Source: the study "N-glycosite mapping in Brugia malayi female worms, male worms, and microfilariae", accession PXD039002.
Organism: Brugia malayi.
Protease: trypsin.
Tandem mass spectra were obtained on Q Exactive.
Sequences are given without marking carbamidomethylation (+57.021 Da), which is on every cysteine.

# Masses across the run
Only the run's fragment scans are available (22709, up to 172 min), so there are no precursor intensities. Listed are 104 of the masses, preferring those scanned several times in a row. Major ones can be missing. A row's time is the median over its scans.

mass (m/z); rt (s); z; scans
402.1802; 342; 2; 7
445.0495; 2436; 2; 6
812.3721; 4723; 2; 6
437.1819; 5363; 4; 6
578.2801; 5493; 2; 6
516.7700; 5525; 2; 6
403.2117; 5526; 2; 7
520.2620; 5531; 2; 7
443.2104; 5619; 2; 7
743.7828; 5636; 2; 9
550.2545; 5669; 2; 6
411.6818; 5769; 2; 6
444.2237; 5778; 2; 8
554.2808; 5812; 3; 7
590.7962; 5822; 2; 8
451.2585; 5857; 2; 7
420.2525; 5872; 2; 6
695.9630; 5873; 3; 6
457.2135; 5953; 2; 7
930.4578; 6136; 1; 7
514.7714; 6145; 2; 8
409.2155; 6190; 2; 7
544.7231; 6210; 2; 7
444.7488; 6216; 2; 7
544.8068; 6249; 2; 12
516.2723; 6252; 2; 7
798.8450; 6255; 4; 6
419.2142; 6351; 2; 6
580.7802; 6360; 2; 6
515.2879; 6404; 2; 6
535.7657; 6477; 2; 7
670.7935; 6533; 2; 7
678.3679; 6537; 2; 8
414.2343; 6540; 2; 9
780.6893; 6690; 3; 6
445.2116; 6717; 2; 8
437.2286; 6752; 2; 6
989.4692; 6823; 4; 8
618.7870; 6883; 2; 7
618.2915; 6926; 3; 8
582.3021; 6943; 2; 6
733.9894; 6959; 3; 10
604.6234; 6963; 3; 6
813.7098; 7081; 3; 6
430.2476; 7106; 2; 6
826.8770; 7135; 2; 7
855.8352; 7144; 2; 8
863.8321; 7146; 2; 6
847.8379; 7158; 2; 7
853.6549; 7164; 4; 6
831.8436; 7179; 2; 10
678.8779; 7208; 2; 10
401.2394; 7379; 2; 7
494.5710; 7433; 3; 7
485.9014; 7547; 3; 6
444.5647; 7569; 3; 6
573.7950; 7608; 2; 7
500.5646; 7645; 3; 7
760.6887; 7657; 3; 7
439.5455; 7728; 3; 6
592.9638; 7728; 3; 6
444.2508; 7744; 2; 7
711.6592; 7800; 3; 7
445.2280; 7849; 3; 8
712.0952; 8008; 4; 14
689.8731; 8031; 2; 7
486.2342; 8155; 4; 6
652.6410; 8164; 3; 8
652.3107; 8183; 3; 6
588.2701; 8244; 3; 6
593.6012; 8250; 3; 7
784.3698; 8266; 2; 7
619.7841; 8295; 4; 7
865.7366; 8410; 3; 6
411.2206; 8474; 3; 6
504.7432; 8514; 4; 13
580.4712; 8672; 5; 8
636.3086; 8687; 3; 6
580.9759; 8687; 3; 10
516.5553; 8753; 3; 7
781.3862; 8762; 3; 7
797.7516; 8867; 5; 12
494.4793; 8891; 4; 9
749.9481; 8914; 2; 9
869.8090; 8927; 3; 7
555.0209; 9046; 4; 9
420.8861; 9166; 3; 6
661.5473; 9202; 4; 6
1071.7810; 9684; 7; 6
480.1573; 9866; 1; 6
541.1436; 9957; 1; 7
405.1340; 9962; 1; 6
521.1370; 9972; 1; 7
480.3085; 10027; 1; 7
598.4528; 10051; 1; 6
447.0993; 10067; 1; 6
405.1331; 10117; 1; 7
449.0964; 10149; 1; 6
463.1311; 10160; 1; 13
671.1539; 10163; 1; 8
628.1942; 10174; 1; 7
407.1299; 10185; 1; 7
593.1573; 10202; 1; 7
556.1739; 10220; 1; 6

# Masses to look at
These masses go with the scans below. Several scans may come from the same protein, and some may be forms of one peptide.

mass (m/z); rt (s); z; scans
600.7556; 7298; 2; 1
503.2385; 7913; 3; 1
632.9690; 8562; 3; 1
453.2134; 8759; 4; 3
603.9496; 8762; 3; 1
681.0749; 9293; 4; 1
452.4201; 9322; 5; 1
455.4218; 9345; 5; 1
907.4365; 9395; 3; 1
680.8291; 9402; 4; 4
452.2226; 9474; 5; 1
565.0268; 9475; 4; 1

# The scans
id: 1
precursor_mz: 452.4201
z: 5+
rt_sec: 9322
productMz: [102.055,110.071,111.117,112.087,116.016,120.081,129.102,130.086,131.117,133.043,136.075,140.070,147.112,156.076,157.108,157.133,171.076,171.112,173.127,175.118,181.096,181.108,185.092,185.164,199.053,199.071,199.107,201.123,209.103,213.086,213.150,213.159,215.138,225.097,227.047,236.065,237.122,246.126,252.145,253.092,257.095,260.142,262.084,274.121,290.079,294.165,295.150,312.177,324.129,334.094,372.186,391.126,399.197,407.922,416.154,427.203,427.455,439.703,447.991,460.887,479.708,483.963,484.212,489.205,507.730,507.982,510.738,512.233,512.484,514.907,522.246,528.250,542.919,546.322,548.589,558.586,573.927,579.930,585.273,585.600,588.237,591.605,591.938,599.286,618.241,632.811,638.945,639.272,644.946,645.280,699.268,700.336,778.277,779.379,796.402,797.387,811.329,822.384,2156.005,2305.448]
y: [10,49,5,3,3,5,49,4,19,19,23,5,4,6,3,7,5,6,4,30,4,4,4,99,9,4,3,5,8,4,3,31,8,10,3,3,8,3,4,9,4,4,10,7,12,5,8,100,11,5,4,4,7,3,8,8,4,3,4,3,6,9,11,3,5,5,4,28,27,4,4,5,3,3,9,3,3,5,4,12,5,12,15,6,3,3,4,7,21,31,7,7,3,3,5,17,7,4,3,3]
Annotated peaks:
- 175.118: y1 +R
- 312.177: y2 +H
- 427.203: y3 +N[+0.9840]
- 528.250: y4 +T
- 599.286: y5 +A
- 700.336: y6 +T
- 797.387: y7 +P
- 399.197: y7++
- 632.811: y11++
- 514.907: y13+++ +YD
- 822.384: y14++ +T
- 548.589: y14+++
- 591.605: y15+++ +E
- 644.946: y16+++ +C
- 213.159: b2 +LV
- 157.108: y1-H2O
- 294.165: y2-H2O
- 295.150: y2-NH3
- 779.379: y7-H2O
- 185.164: a2
- 171.112: int PT-CO
- 181.096: int PT-H2O
- 181.108: int HA-CO
- 199.107: int PT
- 209.103: int HA
- 225.097: int DH-CO
- 246.126: int LC-CO
- 253.092: int DH
- 260.142: int MK
- 262.084: int CE-CO
- 274.121: int LC
- 290.079: int CE
- 324.129: int DHA
- 391.126: int CET
- 416.154: int YDH
- 102.055: Imm-E
- 110.071: Imm-H
- 112.087: Imm-R-NH3
- 133.043: Imm-C(cam)
- 136.075: Imm-Y
- 591.938: y15+++ isotope
- 645.280: y16+++ isotope
Best match: LVLCETYDHAMKPTATN[+0.9840]HR (confidence 99%)

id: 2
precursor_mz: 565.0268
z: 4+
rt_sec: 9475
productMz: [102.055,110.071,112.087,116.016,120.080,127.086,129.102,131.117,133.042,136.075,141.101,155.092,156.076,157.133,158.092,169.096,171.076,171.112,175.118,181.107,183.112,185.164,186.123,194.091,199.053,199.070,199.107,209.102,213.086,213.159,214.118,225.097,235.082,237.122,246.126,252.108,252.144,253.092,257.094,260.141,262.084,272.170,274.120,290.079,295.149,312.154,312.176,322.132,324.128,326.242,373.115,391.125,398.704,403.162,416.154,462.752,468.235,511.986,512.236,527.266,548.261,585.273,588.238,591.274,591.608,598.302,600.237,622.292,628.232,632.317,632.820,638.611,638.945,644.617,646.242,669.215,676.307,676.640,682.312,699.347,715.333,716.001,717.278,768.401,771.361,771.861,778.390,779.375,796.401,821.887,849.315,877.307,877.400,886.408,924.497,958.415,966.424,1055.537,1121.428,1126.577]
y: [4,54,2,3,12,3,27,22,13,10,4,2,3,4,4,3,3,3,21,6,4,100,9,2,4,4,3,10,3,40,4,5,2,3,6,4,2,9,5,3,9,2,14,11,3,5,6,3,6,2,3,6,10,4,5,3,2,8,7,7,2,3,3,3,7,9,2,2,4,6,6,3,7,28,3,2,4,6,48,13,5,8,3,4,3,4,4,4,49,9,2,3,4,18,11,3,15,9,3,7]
Against scan 1, the neutral mass is about 0.99 Da lighter. Recurring here: scan 1's b2, y1 and y2. Shifted by that mass, divided by the ion's charge: scan 1's y4 to 527.266, y5 to 598.302, y6 to 699.347, y7 to 796.401, y7++ to 398.704.
Annotated peaks:
- 175.118: y1 +R
- 312.176: y2 +H
- 527.266: y4 +TN
- 598.302: y5 +A
- 699.347: y6 +T
- 796.401: y7 +P
- 398.704: y7++
- 924.497: y8 +K
- 462.752: y8++
- 1055.537: y9 +M
- 1126.577: y10 +A
- 632.317: y11++ +H
- 771.361: y13++ +YD
- 821.887: y14++ +T
- 548.261: y14+++
- 886.408: y15++ +E
- 591.274: y15+++
- 966.424: y16++ +C
- 644.617: y16+++
- 682.312: y17+++ +L
- 511.986: y17++++
- 715.333: y18+++ +V
- 213.159: b2 +LV
- 326.242: b3 +L
- 158.092: y1-NH3
- 295.149: y2-NH3
- 778.390: y7-H2O
- 779.375: y7-NH3
- 877.400: y15-H2O++
- 185.164: a2
- 171.112: int PT-CO
- 181.107: int HA-CO
- 199.107: int PT
- 209.102: int HA
- 225.097: int DH-CO
- 246.126: int LC-CO
- 252.108: int NH
- 253.092: int DH
- 260.141: int MK
- 262.084: int CE-CO
- 274.120: int LC
- 290.079: int CE
- 324.128: int DHA
- 373.115: int CET-H2O
- 391.125: int CET
- 403.162: int LCE
- 416.154: int YDH
- 468.235: int HAMK
- 622.292: int PTATNH
- 102.055: Imm-E
- 110.071: Imm-H
- 112.087: Imm-R-NH3
- 133.042: Imm-C(cam)
- 136.075: Imm-Y
- 512.236: y17++++ isotope
- 632.820: y11++ isotope
- 771.861: y13++ isotope
Best match: LVLCETYDHAMKPTATNHR (confidence 99%)

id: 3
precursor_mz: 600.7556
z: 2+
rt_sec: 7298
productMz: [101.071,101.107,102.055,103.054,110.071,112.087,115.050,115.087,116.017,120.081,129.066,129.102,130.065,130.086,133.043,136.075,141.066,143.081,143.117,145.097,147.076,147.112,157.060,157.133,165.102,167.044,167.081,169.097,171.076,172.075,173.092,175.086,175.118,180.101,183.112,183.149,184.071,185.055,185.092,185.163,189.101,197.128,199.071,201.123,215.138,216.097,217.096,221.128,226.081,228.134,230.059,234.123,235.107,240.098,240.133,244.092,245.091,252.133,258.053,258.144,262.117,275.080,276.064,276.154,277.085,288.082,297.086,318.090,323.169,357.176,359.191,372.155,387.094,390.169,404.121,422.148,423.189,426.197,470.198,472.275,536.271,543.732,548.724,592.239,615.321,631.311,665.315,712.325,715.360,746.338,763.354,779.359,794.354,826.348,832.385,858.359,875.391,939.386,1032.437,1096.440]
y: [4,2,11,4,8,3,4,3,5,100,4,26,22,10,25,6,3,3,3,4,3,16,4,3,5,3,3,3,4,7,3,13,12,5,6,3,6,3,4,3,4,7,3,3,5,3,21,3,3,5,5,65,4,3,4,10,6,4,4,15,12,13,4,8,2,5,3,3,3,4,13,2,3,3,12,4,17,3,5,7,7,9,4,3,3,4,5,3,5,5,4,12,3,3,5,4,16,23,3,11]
Annotated peaks:
- 147.112: y1 +K
- 276.154: y2 +E
- 423.189: y3 +M[+15.9949]
- 536.271: y4 +I
- 665.315: y5 +E
- 779.359: y6 +N
- 939.386: y7 +C
- 470.198: y7++
- 543.732: y8++ +F
- 262.117: b2 +NF
- 422.148: b3 +C
- 129.102: y1-H2O
- 130.086: y1-NH3
- 258.144: y2-H2O
- 359.191: y3-CH4SO
- 472.275: y4-CH4SO
- 715.360: y6-CH4SO
- 875.391: y7-CH4SO
- 245.091: b2-NH3
- 234.123: a2
- 592.239: prec-NH3++
- 216.097: int NE-CO
- 226.081: int NE-H2O
- 244.092: int NE
- 275.080: int CN
- 277.085: int M[+15.9949]E
- 357.176: int NEI
- 372.155: int EIM[+15.9949]-H2O
- 390.169: int EIM[+15.9949]
- 404.121: int CNE
- 101.107: Imm-K
- 102.055: Imm-E
- 120.081: Imm-F
- 133.043: Imm-C(cam)
Best match: NFCNEIM[+15.9949]EK (confidence 99%)

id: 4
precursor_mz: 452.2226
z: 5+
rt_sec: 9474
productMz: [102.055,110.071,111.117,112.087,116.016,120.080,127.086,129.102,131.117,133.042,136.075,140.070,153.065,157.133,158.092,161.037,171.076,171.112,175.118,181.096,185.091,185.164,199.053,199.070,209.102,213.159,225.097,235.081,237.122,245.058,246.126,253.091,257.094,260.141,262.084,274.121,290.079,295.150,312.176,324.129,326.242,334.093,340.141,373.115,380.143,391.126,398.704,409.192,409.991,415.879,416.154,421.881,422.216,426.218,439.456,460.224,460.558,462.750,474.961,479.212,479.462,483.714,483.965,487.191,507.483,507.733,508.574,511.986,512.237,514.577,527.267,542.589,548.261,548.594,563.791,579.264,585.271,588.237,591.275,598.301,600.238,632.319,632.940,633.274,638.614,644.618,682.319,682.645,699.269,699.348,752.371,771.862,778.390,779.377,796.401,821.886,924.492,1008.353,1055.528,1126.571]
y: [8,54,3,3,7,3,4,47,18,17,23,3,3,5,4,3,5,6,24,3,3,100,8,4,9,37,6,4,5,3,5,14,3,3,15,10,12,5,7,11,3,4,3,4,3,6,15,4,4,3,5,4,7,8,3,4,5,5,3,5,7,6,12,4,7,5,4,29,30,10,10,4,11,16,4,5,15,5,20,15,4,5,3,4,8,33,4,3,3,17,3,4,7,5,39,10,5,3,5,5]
The same neutral mass as scan 2, in a different charge state and at about the same time. Recurring here: scan 2's y8++, y9, y10, y11++, y14++, y14+++, y15+++ and y16+++.
Annotated peaks:
- 175.118: y1 +R
- 312.176: y2 +H
- 426.218: y3 +N
- 527.267: y4 +T
- 598.301: y5 +A
- 699.348: y6 +T
- 796.401: y7 +P
- 398.704: y7++
- 924.492: y8 +K
- 462.750: y8++
- 1055.528: y9 +M
- 1126.571: y10 +A
- 563.791: y10++
- 632.319: y11++ +H
- 421.881: y11+++
- 460.224: y12+++ +D
- 514.577: y13+++ +Y
- 821.886: y14++ +T
- 548.261: y14+++
- 591.275: y15+++ +E
- 644.618: y16+++ +C
- 213.159: b2 +LV
- 326.242: b3 +L
- 158.092: y1-NH3
- 295.150: y2-NH3
- 409.192: y3-NH3
- 778.390: y7-H2O
- 779.377: y7-NH3
- 185.164: a2
- 209.102: int HA
- 225.097: int DH-CO
- 246.126: int LC-CO
- 253.091: int DH
- 260.141: int MK
- 262.084: int CE-CO
- 274.121: int LC
- 290.079: int CE
- 324.129: int DHA
- 340.141: int HAM
- 373.115: int CET-H2O
- 380.143: int TYD
- 391.126: int CET
- 416.154: int YDH
- 487.191: int YDHA
- 102.055: Imm-E
- 110.071: Imm-H
- 112.087: Imm-R-NH3
- 133.042: Imm-C(cam)
- 136.075: Imm-Y
- 460.558: y12+++ isotope
- 548.594: y14+++ isotope
Best match: LVLCETYDHAMKPTATNHR (confidence 99%)

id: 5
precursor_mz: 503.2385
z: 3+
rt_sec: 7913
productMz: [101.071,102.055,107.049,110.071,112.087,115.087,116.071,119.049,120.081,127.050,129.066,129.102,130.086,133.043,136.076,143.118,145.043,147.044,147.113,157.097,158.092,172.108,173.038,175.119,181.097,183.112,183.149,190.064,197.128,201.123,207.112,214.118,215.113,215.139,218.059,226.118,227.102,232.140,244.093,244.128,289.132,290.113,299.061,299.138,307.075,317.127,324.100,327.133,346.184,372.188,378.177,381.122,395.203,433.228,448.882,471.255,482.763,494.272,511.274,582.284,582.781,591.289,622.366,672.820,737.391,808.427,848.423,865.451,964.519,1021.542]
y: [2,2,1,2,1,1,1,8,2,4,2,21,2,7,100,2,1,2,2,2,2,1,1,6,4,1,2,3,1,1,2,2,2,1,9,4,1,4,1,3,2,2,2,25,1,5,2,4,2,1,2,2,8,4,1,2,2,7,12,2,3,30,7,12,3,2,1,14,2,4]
Annotated peaks:
- 175.119: y1 +R
- 232.140: y2 +G
- 395.203: y3 +Y
- 494.272: y4 +V
- 622.366: y5 +K
- 737.391: y6 +D
- 808.427: y7 +A
- 865.451: y8 +G
- 433.228: y8++
- 964.519: y9 +V
- 482.763: y9++
- 1021.542: y10 +G
- 511.274: y10++
- 591.289: y11++ +C
- 672.820: y12++ +Y
- 448.882: y12+++
- 327.133: b2 +YY
- 158.092: y1-NH3
- 215.113: y2-NH3
- 378.177: y3-NH3
- 848.423: y8-NH3
- 582.284: y11-H2O++
- 582.781: y11-NH3++
- 299.138: a2
- 101.071: int GA-CO
- 129.066: int GA
- 129.102: int GV-CO
- 157.097: int GV
- 190.064: int CG-CO
- 214.118: int GVG
- 218.059: int CG
- 244.093: int GAD
- 244.128: int DK
- 317.127: int CGV
- 324.100: int YC
- 372.188: int GADK
- 381.122: int YCG
- 112.087: Imm-R-NH3
- 133.043: Imm-C(cam)
- 136.076: Imm-Y
Best match: YYCGVGADKVYGR (confidence 99%)

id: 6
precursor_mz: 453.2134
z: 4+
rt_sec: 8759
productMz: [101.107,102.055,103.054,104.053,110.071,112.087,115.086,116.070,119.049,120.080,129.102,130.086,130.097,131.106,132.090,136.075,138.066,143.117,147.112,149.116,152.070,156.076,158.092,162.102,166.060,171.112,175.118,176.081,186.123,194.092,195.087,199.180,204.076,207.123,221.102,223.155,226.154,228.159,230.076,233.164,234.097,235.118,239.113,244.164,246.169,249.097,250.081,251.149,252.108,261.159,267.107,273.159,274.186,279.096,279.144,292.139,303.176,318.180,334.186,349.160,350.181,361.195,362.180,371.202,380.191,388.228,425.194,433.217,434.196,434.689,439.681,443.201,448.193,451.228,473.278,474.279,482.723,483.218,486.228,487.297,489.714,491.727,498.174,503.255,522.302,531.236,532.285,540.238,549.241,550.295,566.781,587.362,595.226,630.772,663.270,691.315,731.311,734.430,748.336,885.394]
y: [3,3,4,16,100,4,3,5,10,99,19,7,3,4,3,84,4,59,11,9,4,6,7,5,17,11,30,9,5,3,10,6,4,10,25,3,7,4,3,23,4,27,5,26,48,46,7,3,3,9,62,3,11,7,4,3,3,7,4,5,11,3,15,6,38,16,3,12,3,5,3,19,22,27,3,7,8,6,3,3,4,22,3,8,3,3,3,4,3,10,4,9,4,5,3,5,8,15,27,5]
Annotated peaks:
- 175.118: y1 +R
- 274.186: y2 +V
- 388.228: y3 +N
- 503.255: y4 +D
- 691.315: y6 +GM
- 748.336: y7 +G
- 885.394: y8 +H
- 443.201: y8++
- 491.727: y9++ +P
- 549.241: y10++ +D
- 630.772: y11++ +Y
- 267.107: b2 +EH
- 380.191: b3 +I
- 451.228: b4 +A
- 550.295: b5 +V
- 158.092: y1-NH3
- 371.202: y3-NH3
- 486.228: y4-NH3
- 731.311: y7-NH3
- 434.196: y8-H2O++
- 434.689: y8-NH3++
- 482.723: y9-H2O++
- 483.218: y9-NH3++
- 540.238: y10-H2O++
- 249.097: b2-H2O
- 362.180: b3-H2O
- 433.217: b4-H2O
- 532.285: b5-H2O
- 102.055: a1
- 239.113: a2
- 522.302: a5
- 143.117: int AV-CO
- 171.112: int AV
- 195.087: int HG
- 207.123: int PH-CO
- 223.155: int HI-CO
- 230.076: int DN
- 235.118: int PH
- 251.149: int HI
- 252.108: int HGG
- 279.096: int YD
- 292.139: int PHG
- 349.160: int PHGG
- 595.226: int PHGGMD
- 104.053: Imm-M
- 110.071: Imm-H
- 112.087: Imm-R-NH3
- 136.075: Imm-Y
Best match: EHIAVYDPHGGMDNVR (confidence 99%)

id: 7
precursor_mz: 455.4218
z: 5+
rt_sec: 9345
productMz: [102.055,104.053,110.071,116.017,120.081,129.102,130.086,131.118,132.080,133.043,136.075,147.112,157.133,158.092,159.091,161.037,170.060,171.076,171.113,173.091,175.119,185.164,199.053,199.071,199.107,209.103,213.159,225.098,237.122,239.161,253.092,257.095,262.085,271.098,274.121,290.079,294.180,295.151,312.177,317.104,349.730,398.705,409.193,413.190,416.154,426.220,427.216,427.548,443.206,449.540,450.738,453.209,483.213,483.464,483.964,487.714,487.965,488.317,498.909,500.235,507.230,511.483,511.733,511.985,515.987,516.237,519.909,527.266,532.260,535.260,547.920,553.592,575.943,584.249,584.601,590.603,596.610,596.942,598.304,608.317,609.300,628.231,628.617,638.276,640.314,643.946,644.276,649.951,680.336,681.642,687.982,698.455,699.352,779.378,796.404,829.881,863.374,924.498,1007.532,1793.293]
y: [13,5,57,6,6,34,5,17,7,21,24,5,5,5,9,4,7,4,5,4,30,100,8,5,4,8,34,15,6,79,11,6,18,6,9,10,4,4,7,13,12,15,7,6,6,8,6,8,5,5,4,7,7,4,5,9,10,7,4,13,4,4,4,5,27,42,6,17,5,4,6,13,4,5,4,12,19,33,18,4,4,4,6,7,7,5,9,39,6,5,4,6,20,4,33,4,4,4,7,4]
Relative to scan 2, this peptide measures about 15.99 Da heavier. Shared peaks include scan 2's y1, y2, y4, y5, y6, y7, y7++ and y8. Moved by the same mass, divided by the ion's charge: scan 2's y11++ to 640.314, y14++ to 829.881, y14+++ to 553.592, y15+++ to 596.610, y16+++ to 649.951.
Annotated peaks:
- 175.119: y1 +R
- 312.177: y2 +H
- 426.220: y3 +N
- 527.266: y4 +T
- 598.304: y5 +A
- 699.352: y6 +T
- 796.404: y7 +P
- 398.705: y7++
- 924.498: y8 +K
- 640.314: y11++ +HAM[+15.9949]
- 427.216: y11+++
- 519.909: y13+++ +YD
- 829.881: y14++ +T
- 553.592: y14+++
- 596.610: y15+++ +E
- 649.951: y16+++ +C
- 213.159: b2 +LV
- 158.092: y1-NH3
- 295.151: y2-NH3
- 409.193: y3-NH3
- 1007.532: y9-CH4SO
- 608.317: y11-CH4SO++
- 185.164: a2
- 171.113: int PT-CO
- 173.091: int TA
- 199.107: int PT
- 209.103: int HA
- 253.092: int DH
- 262.085: int CE-CO
- 274.121: int LC
- 290.079: int CE
- 416.154: int YDH
- 102.055: Imm-E
- 104.053: Imm-M
- 110.071: Imm-H
- 133.043: Imm-C(cam)
- 136.075: Imm-Y
- 427.548: y11+++ isotope
- 596.942: y15+++ isotope
Best match: LVLCETYDHAM[+15.9949]KPTATNHR (confidence 99%)
Probable co-eluting peptide: SHLDMTAEWFK, charge 3, m/z 455.55; its peaks: y1 147.112, b2 225.098, y2 294.180, b4 453.209, b5 584.249, y4 609.300, y5 680.336

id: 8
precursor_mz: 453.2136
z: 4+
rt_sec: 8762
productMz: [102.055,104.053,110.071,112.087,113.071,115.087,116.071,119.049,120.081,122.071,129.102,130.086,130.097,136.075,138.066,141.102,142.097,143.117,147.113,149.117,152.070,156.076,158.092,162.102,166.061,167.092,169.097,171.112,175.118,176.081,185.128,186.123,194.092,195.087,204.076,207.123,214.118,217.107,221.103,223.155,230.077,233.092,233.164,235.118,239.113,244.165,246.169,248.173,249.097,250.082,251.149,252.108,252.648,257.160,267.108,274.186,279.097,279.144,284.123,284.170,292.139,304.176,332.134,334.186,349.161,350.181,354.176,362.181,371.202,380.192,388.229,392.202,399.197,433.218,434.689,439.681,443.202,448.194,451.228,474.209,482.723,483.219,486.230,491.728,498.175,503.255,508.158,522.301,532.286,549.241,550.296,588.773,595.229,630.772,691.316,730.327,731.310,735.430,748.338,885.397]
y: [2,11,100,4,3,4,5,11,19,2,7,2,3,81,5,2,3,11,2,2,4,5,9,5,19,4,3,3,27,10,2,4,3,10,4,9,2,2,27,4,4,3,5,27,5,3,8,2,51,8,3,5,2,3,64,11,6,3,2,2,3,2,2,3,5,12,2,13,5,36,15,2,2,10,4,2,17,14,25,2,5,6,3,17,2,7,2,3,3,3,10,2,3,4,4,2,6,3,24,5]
Same precursor as scan 6 and at about the same time. The peaks in common include scan 6's y4, y6, y7, y8, y8++, y9++, y10++ and y11++.
Annotated peaks:
- 175.118: y1 +R
- 274.186: y2 +V
- 388.229: y3 +N
- 503.255: y4 +D
- 691.316: y6 +GM
- 748.338: y7 +G
- 885.397: y8 +H
- 443.202: y8++
- 491.728: y9++ +P
- 549.241: y10++ +D
- 630.772: y11++ +Y
- 267.108: b2 +EH
- 380.192: b3 +I
- 451.228: b4 +A
- 550.296: b5 +V
- 588.773: b11++
- 158.092: y1-NH3
- 257.160: y2-NH3
- 371.202: y3-NH3
- 486.230: y4-NH3
- 730.327: y7-H2O
- 731.310: y7-NH3
- 434.689: y8-NH3++
- 482.723: y9-H2O++
- 483.219: y9-NH3++
- 249.097: b2-H2O
- 362.181: b3-H2O
- 433.218: b4-H2O
- 532.286: b5-H2O
- 102.055: a1
- 239.113: a2
- 522.301: a5
- 143.117: int AV-CO
- 167.092: int HG-CO
- 171.112: int AV
- 185.128: int IA
- 186.123: int NV-CO
- 195.087: int HG
- 207.123: int PH-CO
- 214.118: int NV
- 223.155: int HI-CO
- 230.077: int DN
- 235.118: int PH
- 251.149: int HI
- 252.108: int HGG
- 279.097: int YD
- 292.139: int PHG
- 349.161: int PHGG
- 595.229: int PHGGMD
- 104.053: Imm-M
- 110.071: Imm-H
- 112.087: Imm-R-NH3
- 136.075: Imm-Y
Best match: EHIAVYDPHGGMDNVR (confidence 99%)

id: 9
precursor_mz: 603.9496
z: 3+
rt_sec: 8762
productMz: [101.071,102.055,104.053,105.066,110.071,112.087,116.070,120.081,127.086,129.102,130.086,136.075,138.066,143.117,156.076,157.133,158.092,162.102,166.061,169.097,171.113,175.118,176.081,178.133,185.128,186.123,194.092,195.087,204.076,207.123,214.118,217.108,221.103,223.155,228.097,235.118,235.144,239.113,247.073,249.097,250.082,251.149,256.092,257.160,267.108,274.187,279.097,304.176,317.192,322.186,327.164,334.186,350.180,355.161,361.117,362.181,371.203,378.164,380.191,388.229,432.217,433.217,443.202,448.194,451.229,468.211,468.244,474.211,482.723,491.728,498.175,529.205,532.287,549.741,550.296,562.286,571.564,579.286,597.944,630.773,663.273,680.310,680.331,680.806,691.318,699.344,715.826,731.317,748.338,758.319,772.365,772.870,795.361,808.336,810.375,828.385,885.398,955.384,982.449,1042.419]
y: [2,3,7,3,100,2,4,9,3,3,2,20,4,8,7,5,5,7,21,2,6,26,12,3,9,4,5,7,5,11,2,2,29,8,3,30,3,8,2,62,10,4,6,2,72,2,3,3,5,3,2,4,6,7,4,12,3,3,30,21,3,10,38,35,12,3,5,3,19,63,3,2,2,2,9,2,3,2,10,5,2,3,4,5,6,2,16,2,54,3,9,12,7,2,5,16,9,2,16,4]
The same neutral mass as scan 8, at another charge and at about the same time. The peaks in common include scan 8's y2, y3, y6, y7, y8, y8++, y9++ and y11++.
Annotated peaks:
- 175.118: y1 +R
- 274.187: y2 +V
- 388.229: y3 +N
- 691.318: y6 +GMD
- 748.338: y7 +G
- 885.398: y8 +H
- 443.202: y8++
- 982.449: y9 +P
- 491.728: y9++
- 630.773: y11++ +YD
- 680.310: y12++ +V
- 715.826: y13++ +A
- 772.365: y14++ +I
- 267.108: b2 +EH
- 380.191: b3 +I
- 451.229: b4 +A
- 550.296: b5 +V
- 828.385: b7 +YD
- 158.092: y1-NH3
- 257.160: y2-NH3
- 371.203: y3-NH3
- 731.317: y7-NH3
- 482.723: y9-H2O++
- 249.097: b2-H2O
- 362.181: b3-H2O
- 433.217: b4-H2O
- 532.287: b5-H2O
- 810.375: b7-H2O
- 102.055: a1
- 239.113: a2
- 597.944: prec-H2O+++
- 143.117: int AV-CO
- 157.133: int IA-CO
- 171.113: int AV
- 185.128: int IA
- 186.123: int NV-CO
- 195.087: int HG
- 207.123: int PH-CO
- 214.118: int NV
- 223.155: int HI-CO
- 235.118: int PH
- 247.073: int MD
- 251.149: int HI
- 279.097: int YD
- 322.186: int HIA
- 361.117: int MDN
- 378.164: int VYD
- 104.053: Imm-M
- 110.071: Imm-H
- 112.087: Imm-R-NH3
- 136.075: Imm-Y
- 680.806: y12++ isotope
- 772.870: y14++ isotope
Best match: EHIAVYDPHGGMDNVR (confidence 99%)

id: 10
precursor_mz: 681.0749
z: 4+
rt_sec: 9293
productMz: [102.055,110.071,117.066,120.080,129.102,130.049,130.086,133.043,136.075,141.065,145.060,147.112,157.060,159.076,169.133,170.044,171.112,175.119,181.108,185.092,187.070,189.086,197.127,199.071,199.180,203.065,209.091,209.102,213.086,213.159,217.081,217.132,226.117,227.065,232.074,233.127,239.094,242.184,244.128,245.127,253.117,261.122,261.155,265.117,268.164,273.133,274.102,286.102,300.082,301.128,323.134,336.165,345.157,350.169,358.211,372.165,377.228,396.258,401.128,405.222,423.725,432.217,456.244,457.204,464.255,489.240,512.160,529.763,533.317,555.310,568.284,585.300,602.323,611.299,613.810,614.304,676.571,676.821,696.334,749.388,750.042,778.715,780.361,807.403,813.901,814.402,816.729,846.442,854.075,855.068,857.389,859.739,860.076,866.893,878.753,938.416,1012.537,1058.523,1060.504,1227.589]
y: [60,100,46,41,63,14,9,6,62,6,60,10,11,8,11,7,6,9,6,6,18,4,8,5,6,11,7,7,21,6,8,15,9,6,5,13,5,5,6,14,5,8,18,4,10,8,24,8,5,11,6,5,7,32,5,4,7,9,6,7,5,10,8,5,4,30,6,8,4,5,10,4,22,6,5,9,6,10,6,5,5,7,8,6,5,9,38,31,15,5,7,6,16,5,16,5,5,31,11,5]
Annotated peaks:
- 147.112: y1 +K
- 261.155: y2 +N
- 432.217: y4 +GN
- 489.240: y5 +G
- 245.127: y5++
- 602.323: y6 +L
- 749.388: y7 +F
- 846.442: y8 +P
- 423.725: y8++
- 1058.523: y10 +PD
- 529.763: y10++
- 611.299: y11++ +Y
- 585.300: y16+++
- 816.729: y22+++
- 859.739: y23+++ +E
- 878.753: y24+++ +G
- 145.060: b2 +SG
- 274.102: b3 +E
- 938.416: b17++
- 129.102: y1-H2O
- 130.086: y1-NH3
- 244.128: y2-NH3
- 117.066: a2
- 676.571: prec-H2O++++
- 676.821: prec-NH3++++
- 159.076: int GE-CO
- 169.133: int PV-CO
- 171.112: int VA
- 181.108: int AH-CO
- 185.092: int PD-CO
- 187.070: int GE
- 189.086: int DT-CO
- 197.127: int PV
- 199.071: int DT-H2O
- 203.065: int N[+0.9840]S
- 209.102: int AH
- 213.086: int PD
- 217.081: int DT
- 233.127: int YP-CO
- 242.184: int LK
- 261.122: int YP
- 265.117: int TY
- 268.164: int PVA
- 273.133: int HY-CO
- 301.128: int HY
- 358.211: int PFL
- 372.165: int AHY
- 396.258: int KPVA
- 405.222: int PVAH
- 457.204: int PDPF
- 568.284: int PVAHY
- 102.055: Imm-E
- 110.071: Imm-H
- 120.080: Imm-F
- 136.075: Imm-Y
- 860.076: y23+++ isotope
Best match: SGEN[+0.9840]SDTYLKPVAHYPDPFLGGNNK (confidence 65%)

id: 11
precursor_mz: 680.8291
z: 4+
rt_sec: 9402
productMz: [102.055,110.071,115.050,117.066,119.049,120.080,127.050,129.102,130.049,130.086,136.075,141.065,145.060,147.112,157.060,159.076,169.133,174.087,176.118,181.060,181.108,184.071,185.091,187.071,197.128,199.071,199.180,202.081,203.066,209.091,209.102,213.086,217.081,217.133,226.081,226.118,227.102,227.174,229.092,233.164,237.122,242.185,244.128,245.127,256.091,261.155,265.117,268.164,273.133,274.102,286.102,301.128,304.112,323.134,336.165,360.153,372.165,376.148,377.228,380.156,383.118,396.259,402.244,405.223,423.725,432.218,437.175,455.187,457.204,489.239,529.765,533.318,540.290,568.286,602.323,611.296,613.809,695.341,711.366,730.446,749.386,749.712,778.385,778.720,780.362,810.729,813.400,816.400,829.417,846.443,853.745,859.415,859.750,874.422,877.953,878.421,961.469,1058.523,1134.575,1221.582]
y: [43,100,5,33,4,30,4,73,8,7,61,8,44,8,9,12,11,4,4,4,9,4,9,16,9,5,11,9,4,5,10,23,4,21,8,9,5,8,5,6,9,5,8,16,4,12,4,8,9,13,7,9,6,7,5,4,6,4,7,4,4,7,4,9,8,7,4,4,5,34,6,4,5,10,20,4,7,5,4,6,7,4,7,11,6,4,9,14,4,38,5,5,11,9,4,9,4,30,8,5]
Annotated peaks:
- 147.112: y1 +K
- 261.155: y2 +N
- 432.218: y4 +GN
- 489.239: y5 +G
- 602.323: y6 +L
- 749.386: y7 +F
- 846.443: y8 +P
- 423.725: y8++
- 961.469: y9 +D
- 1058.523: y10 +P
- 529.765: y10++
- 1221.582: y11 +Y
- 611.296: y11++
- 813.400: y15++
- 778.385: y21+++
- 816.400: y22+++ +N
- 859.415: y23+++ +E
- 878.421: y24+++ +G
- 145.060: b2 +SG
- 274.102: b3 +E
- 129.102: y1-H2O
- 130.086: y1-NH3
- 244.128: y2-NH3
- 829.417: y8-NH3
- 127.050: b2-H2O
- 256.091: b3-H2O
- 117.066: a2
- 115.050: int GG
- 159.076: int GE-CO
- 169.133: int PV-CO
- 174.087: int NS-CO
- 181.108: int AH-CO
- 184.071: int NS-H2O
- 185.091: int PD-CO
- 187.071: int GE
- 197.128: int PV
- 199.071: int DT-H2O
- 202.081: int NS
- 203.066: int SD
- 209.102: int AH
- 213.086: int PD
- 217.081: int DT
- 217.133: int PF-CO
- 229.092: int NN
- 237.122: int TY-CO
- 242.185: int LK
- 245.127: int PF
- 265.117: int TY
- 268.164: int PVA
- 273.133: int HY-CO
- 286.102: int SDT-H2O
- 301.128: int HY
- 304.112: int SDT
- 360.153: int DPF
- 372.165: int AHY
- 376.148: int YPD
- 396.259: int KPVA
- 405.223: int PVAH
- 457.204: int PDPF
- 568.286: int PVAHY
- 102.055: Imm-E
- 110.071: Imm-H
- 120.080: Imm-F
- 136.075: Imm-Y
- 778.720: y21+++ isotope
- 859.750: y23+++ isotope
Best match: SGENSDTYLKPVAHYPDPFLGGNNK (confidence 99%)

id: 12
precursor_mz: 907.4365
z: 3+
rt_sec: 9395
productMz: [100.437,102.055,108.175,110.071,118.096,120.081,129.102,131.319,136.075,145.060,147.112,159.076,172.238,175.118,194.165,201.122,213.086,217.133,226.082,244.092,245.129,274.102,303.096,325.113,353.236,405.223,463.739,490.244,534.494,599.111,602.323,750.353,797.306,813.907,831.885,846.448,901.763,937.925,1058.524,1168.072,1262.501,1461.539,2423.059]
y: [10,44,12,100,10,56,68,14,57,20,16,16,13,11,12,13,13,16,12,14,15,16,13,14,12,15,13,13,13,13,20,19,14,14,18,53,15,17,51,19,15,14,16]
Same neutral mass as scan 11, in a different charge state and at about the same time. The peaks in common include that scan's b2, b3, y1, y6, y8 and y10.
Annotated peaks:
- 147.112: y1 +K
- 602.323: y6
- 846.448: y8 +PF
- 1058.524: y10 +PD
- 145.060: b2 +SG
- 274.102: b3 +E
- 750.353: b14++
- 831.885: b15++ +Y
- 937.925: b17++ +PD
- 129.102: y1-H2O
- 901.763: prec-NH3+++
- 213.086: int PD
- 217.133: int PF-CO
- 226.082: int EN-H2O
- 244.092: int EN
- 245.129: int PF
- 405.223: int PVAH
- 102.055: Imm-E
- 110.071: Imm-H
- 120.081: Imm-F
- 136.075: Imm-Y
Best match: SGENSDTYLKPVAHYPDPFLGGNNK (confidence 90%)

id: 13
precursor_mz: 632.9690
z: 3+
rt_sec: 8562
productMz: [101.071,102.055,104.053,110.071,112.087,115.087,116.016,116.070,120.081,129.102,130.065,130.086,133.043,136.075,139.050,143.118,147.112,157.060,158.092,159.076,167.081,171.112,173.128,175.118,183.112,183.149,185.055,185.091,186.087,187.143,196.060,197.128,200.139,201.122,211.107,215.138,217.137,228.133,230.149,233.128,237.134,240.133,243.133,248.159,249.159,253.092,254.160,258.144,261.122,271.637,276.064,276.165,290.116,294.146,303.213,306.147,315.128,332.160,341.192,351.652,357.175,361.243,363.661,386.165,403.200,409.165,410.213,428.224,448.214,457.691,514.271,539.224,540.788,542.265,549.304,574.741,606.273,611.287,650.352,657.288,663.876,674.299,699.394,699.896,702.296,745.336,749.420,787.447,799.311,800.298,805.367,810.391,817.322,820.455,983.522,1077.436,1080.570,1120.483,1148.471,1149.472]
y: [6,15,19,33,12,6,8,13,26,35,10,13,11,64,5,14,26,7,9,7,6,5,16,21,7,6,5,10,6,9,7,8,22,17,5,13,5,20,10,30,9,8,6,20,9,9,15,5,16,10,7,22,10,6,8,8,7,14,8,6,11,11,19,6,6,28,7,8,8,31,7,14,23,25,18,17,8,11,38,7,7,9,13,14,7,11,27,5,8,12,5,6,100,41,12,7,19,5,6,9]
Annotated peaks:
- 147.112: y1 +K
- 248.159: y2 +T
- 361.243: y3 +L
- 549.304: y5 +GM
- 650.352: y6 +T
- 749.420: y7 +V
- 820.455: y8 +A
- 983.522: y9 +Y
- 1080.570: y10 +P
- 540.788: y10++
- 254.160: b2 +RP
- 341.192: b3 +S
- 428.224: b4 +S
- 542.265: b5 +N
- 271.637: b5++
- 702.296: b6 +C
- 351.652: b6++
- 817.322: b7 +D
- 409.165: b7++
- 457.691: b8++ +P
- 1077.436: b9 +Y
- 539.224: b9++
- 1148.471: b10 +A
- 574.741: b10++
- 129.102: y1-H2O
- 130.086: y1-NH3
- 230.149: y2-H2O
- 116.070: y2-NH3++
- 237.134: b2-NH3
- 410.213: b4-H2O
- 799.311: b7-H2O
- 800.298: b7-NH3
- 514.271: a5
- 674.299: a6
- 1120.483: a10
- 143.118: int AV-CO
- 159.076: int TG
- 167.081: int PS-H2O
- 171.112: int AV
- 173.128: int VT-CO
- 183.112: int VT-H2O
- 185.091: int PS
- 187.143: int LT-CO
- 197.128: int LT-H2O
- 201.122: int VT
- 215.138: int LT
- 233.128: int PY-CO
- 240.133: int VTG-H2O
- 258.144: int VTG
- 261.122: int PY
- 276.064: int CD
- 290.116: int TGM
- 332.160: int PYA
- 386.165: int PSSN
- 403.200: int TGML
- 104.053: Imm-M
- 112.087: Imm-R-NH3
- 133.043: Imm-C(cam)
- 136.075: Imm-Y
Best match: RPSSNCDPYAVTGMLTK (confidence 99%)

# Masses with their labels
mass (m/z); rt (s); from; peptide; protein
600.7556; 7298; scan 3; NFCNEIM[+15.9949]EK; glutamine synthetase (A0A4E9F1V3)
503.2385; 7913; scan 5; YYCGVGADKVYGR; glutamine synthetase (A0A4E9F1V3)
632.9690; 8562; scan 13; RPSSNCDPYAVTGMLTK; glutamine synthetase (A0A4E9F1V3)
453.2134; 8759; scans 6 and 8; EHIAVYDPHGGMDNVR; glutamine synthetase (A0A4E9F1V3)
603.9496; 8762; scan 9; EHIAVYDPHGGMDNVR; glutamine synthetase (A0A4E9F1V3)
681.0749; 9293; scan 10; SGEN[+0.9840]SDTYLKPVAHYPDPFLGGNNK (uncertain); glutamine synthetase (A0A4E9F1V3), if the peptide is right
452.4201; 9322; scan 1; LVLCETYDHAMKPTATN[+0.9840]HR; glutamine synthetase (A0A4E9F1V3)
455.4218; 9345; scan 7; LVLCETYDHAM[+15.9949]KPTATNHR; glutamine synthetase (A0A4E9F1V3)
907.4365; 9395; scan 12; SGENSDTYLKPVAHYPDPFLGGNNK; glutamine synthetase (A0A4E9F1V3)
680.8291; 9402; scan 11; SGENSDTYLKPVAHYPDPFLGGNNK; glutamine synthetase (A0A4E9F1V3)
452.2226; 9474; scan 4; LVLCETYDHAMKPTATNHR; glutamine synthetase (A0A4E9F1V3)
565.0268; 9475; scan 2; LVLCETYDHAMKPTATNHR; glutamine synthetase (A0A4E9F1V3)

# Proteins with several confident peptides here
- Scans 1, 2, 3, 4, 5, 6, 7, 8, 9, 11, 12 and 13: 6 peptides of glutamine synthetase (Bm13752, A0A4E9F1V3). These scans cover residues 73-125, 163-175, 287-302 and 345-361 of its 366 residues. Scan 10 may belong here too.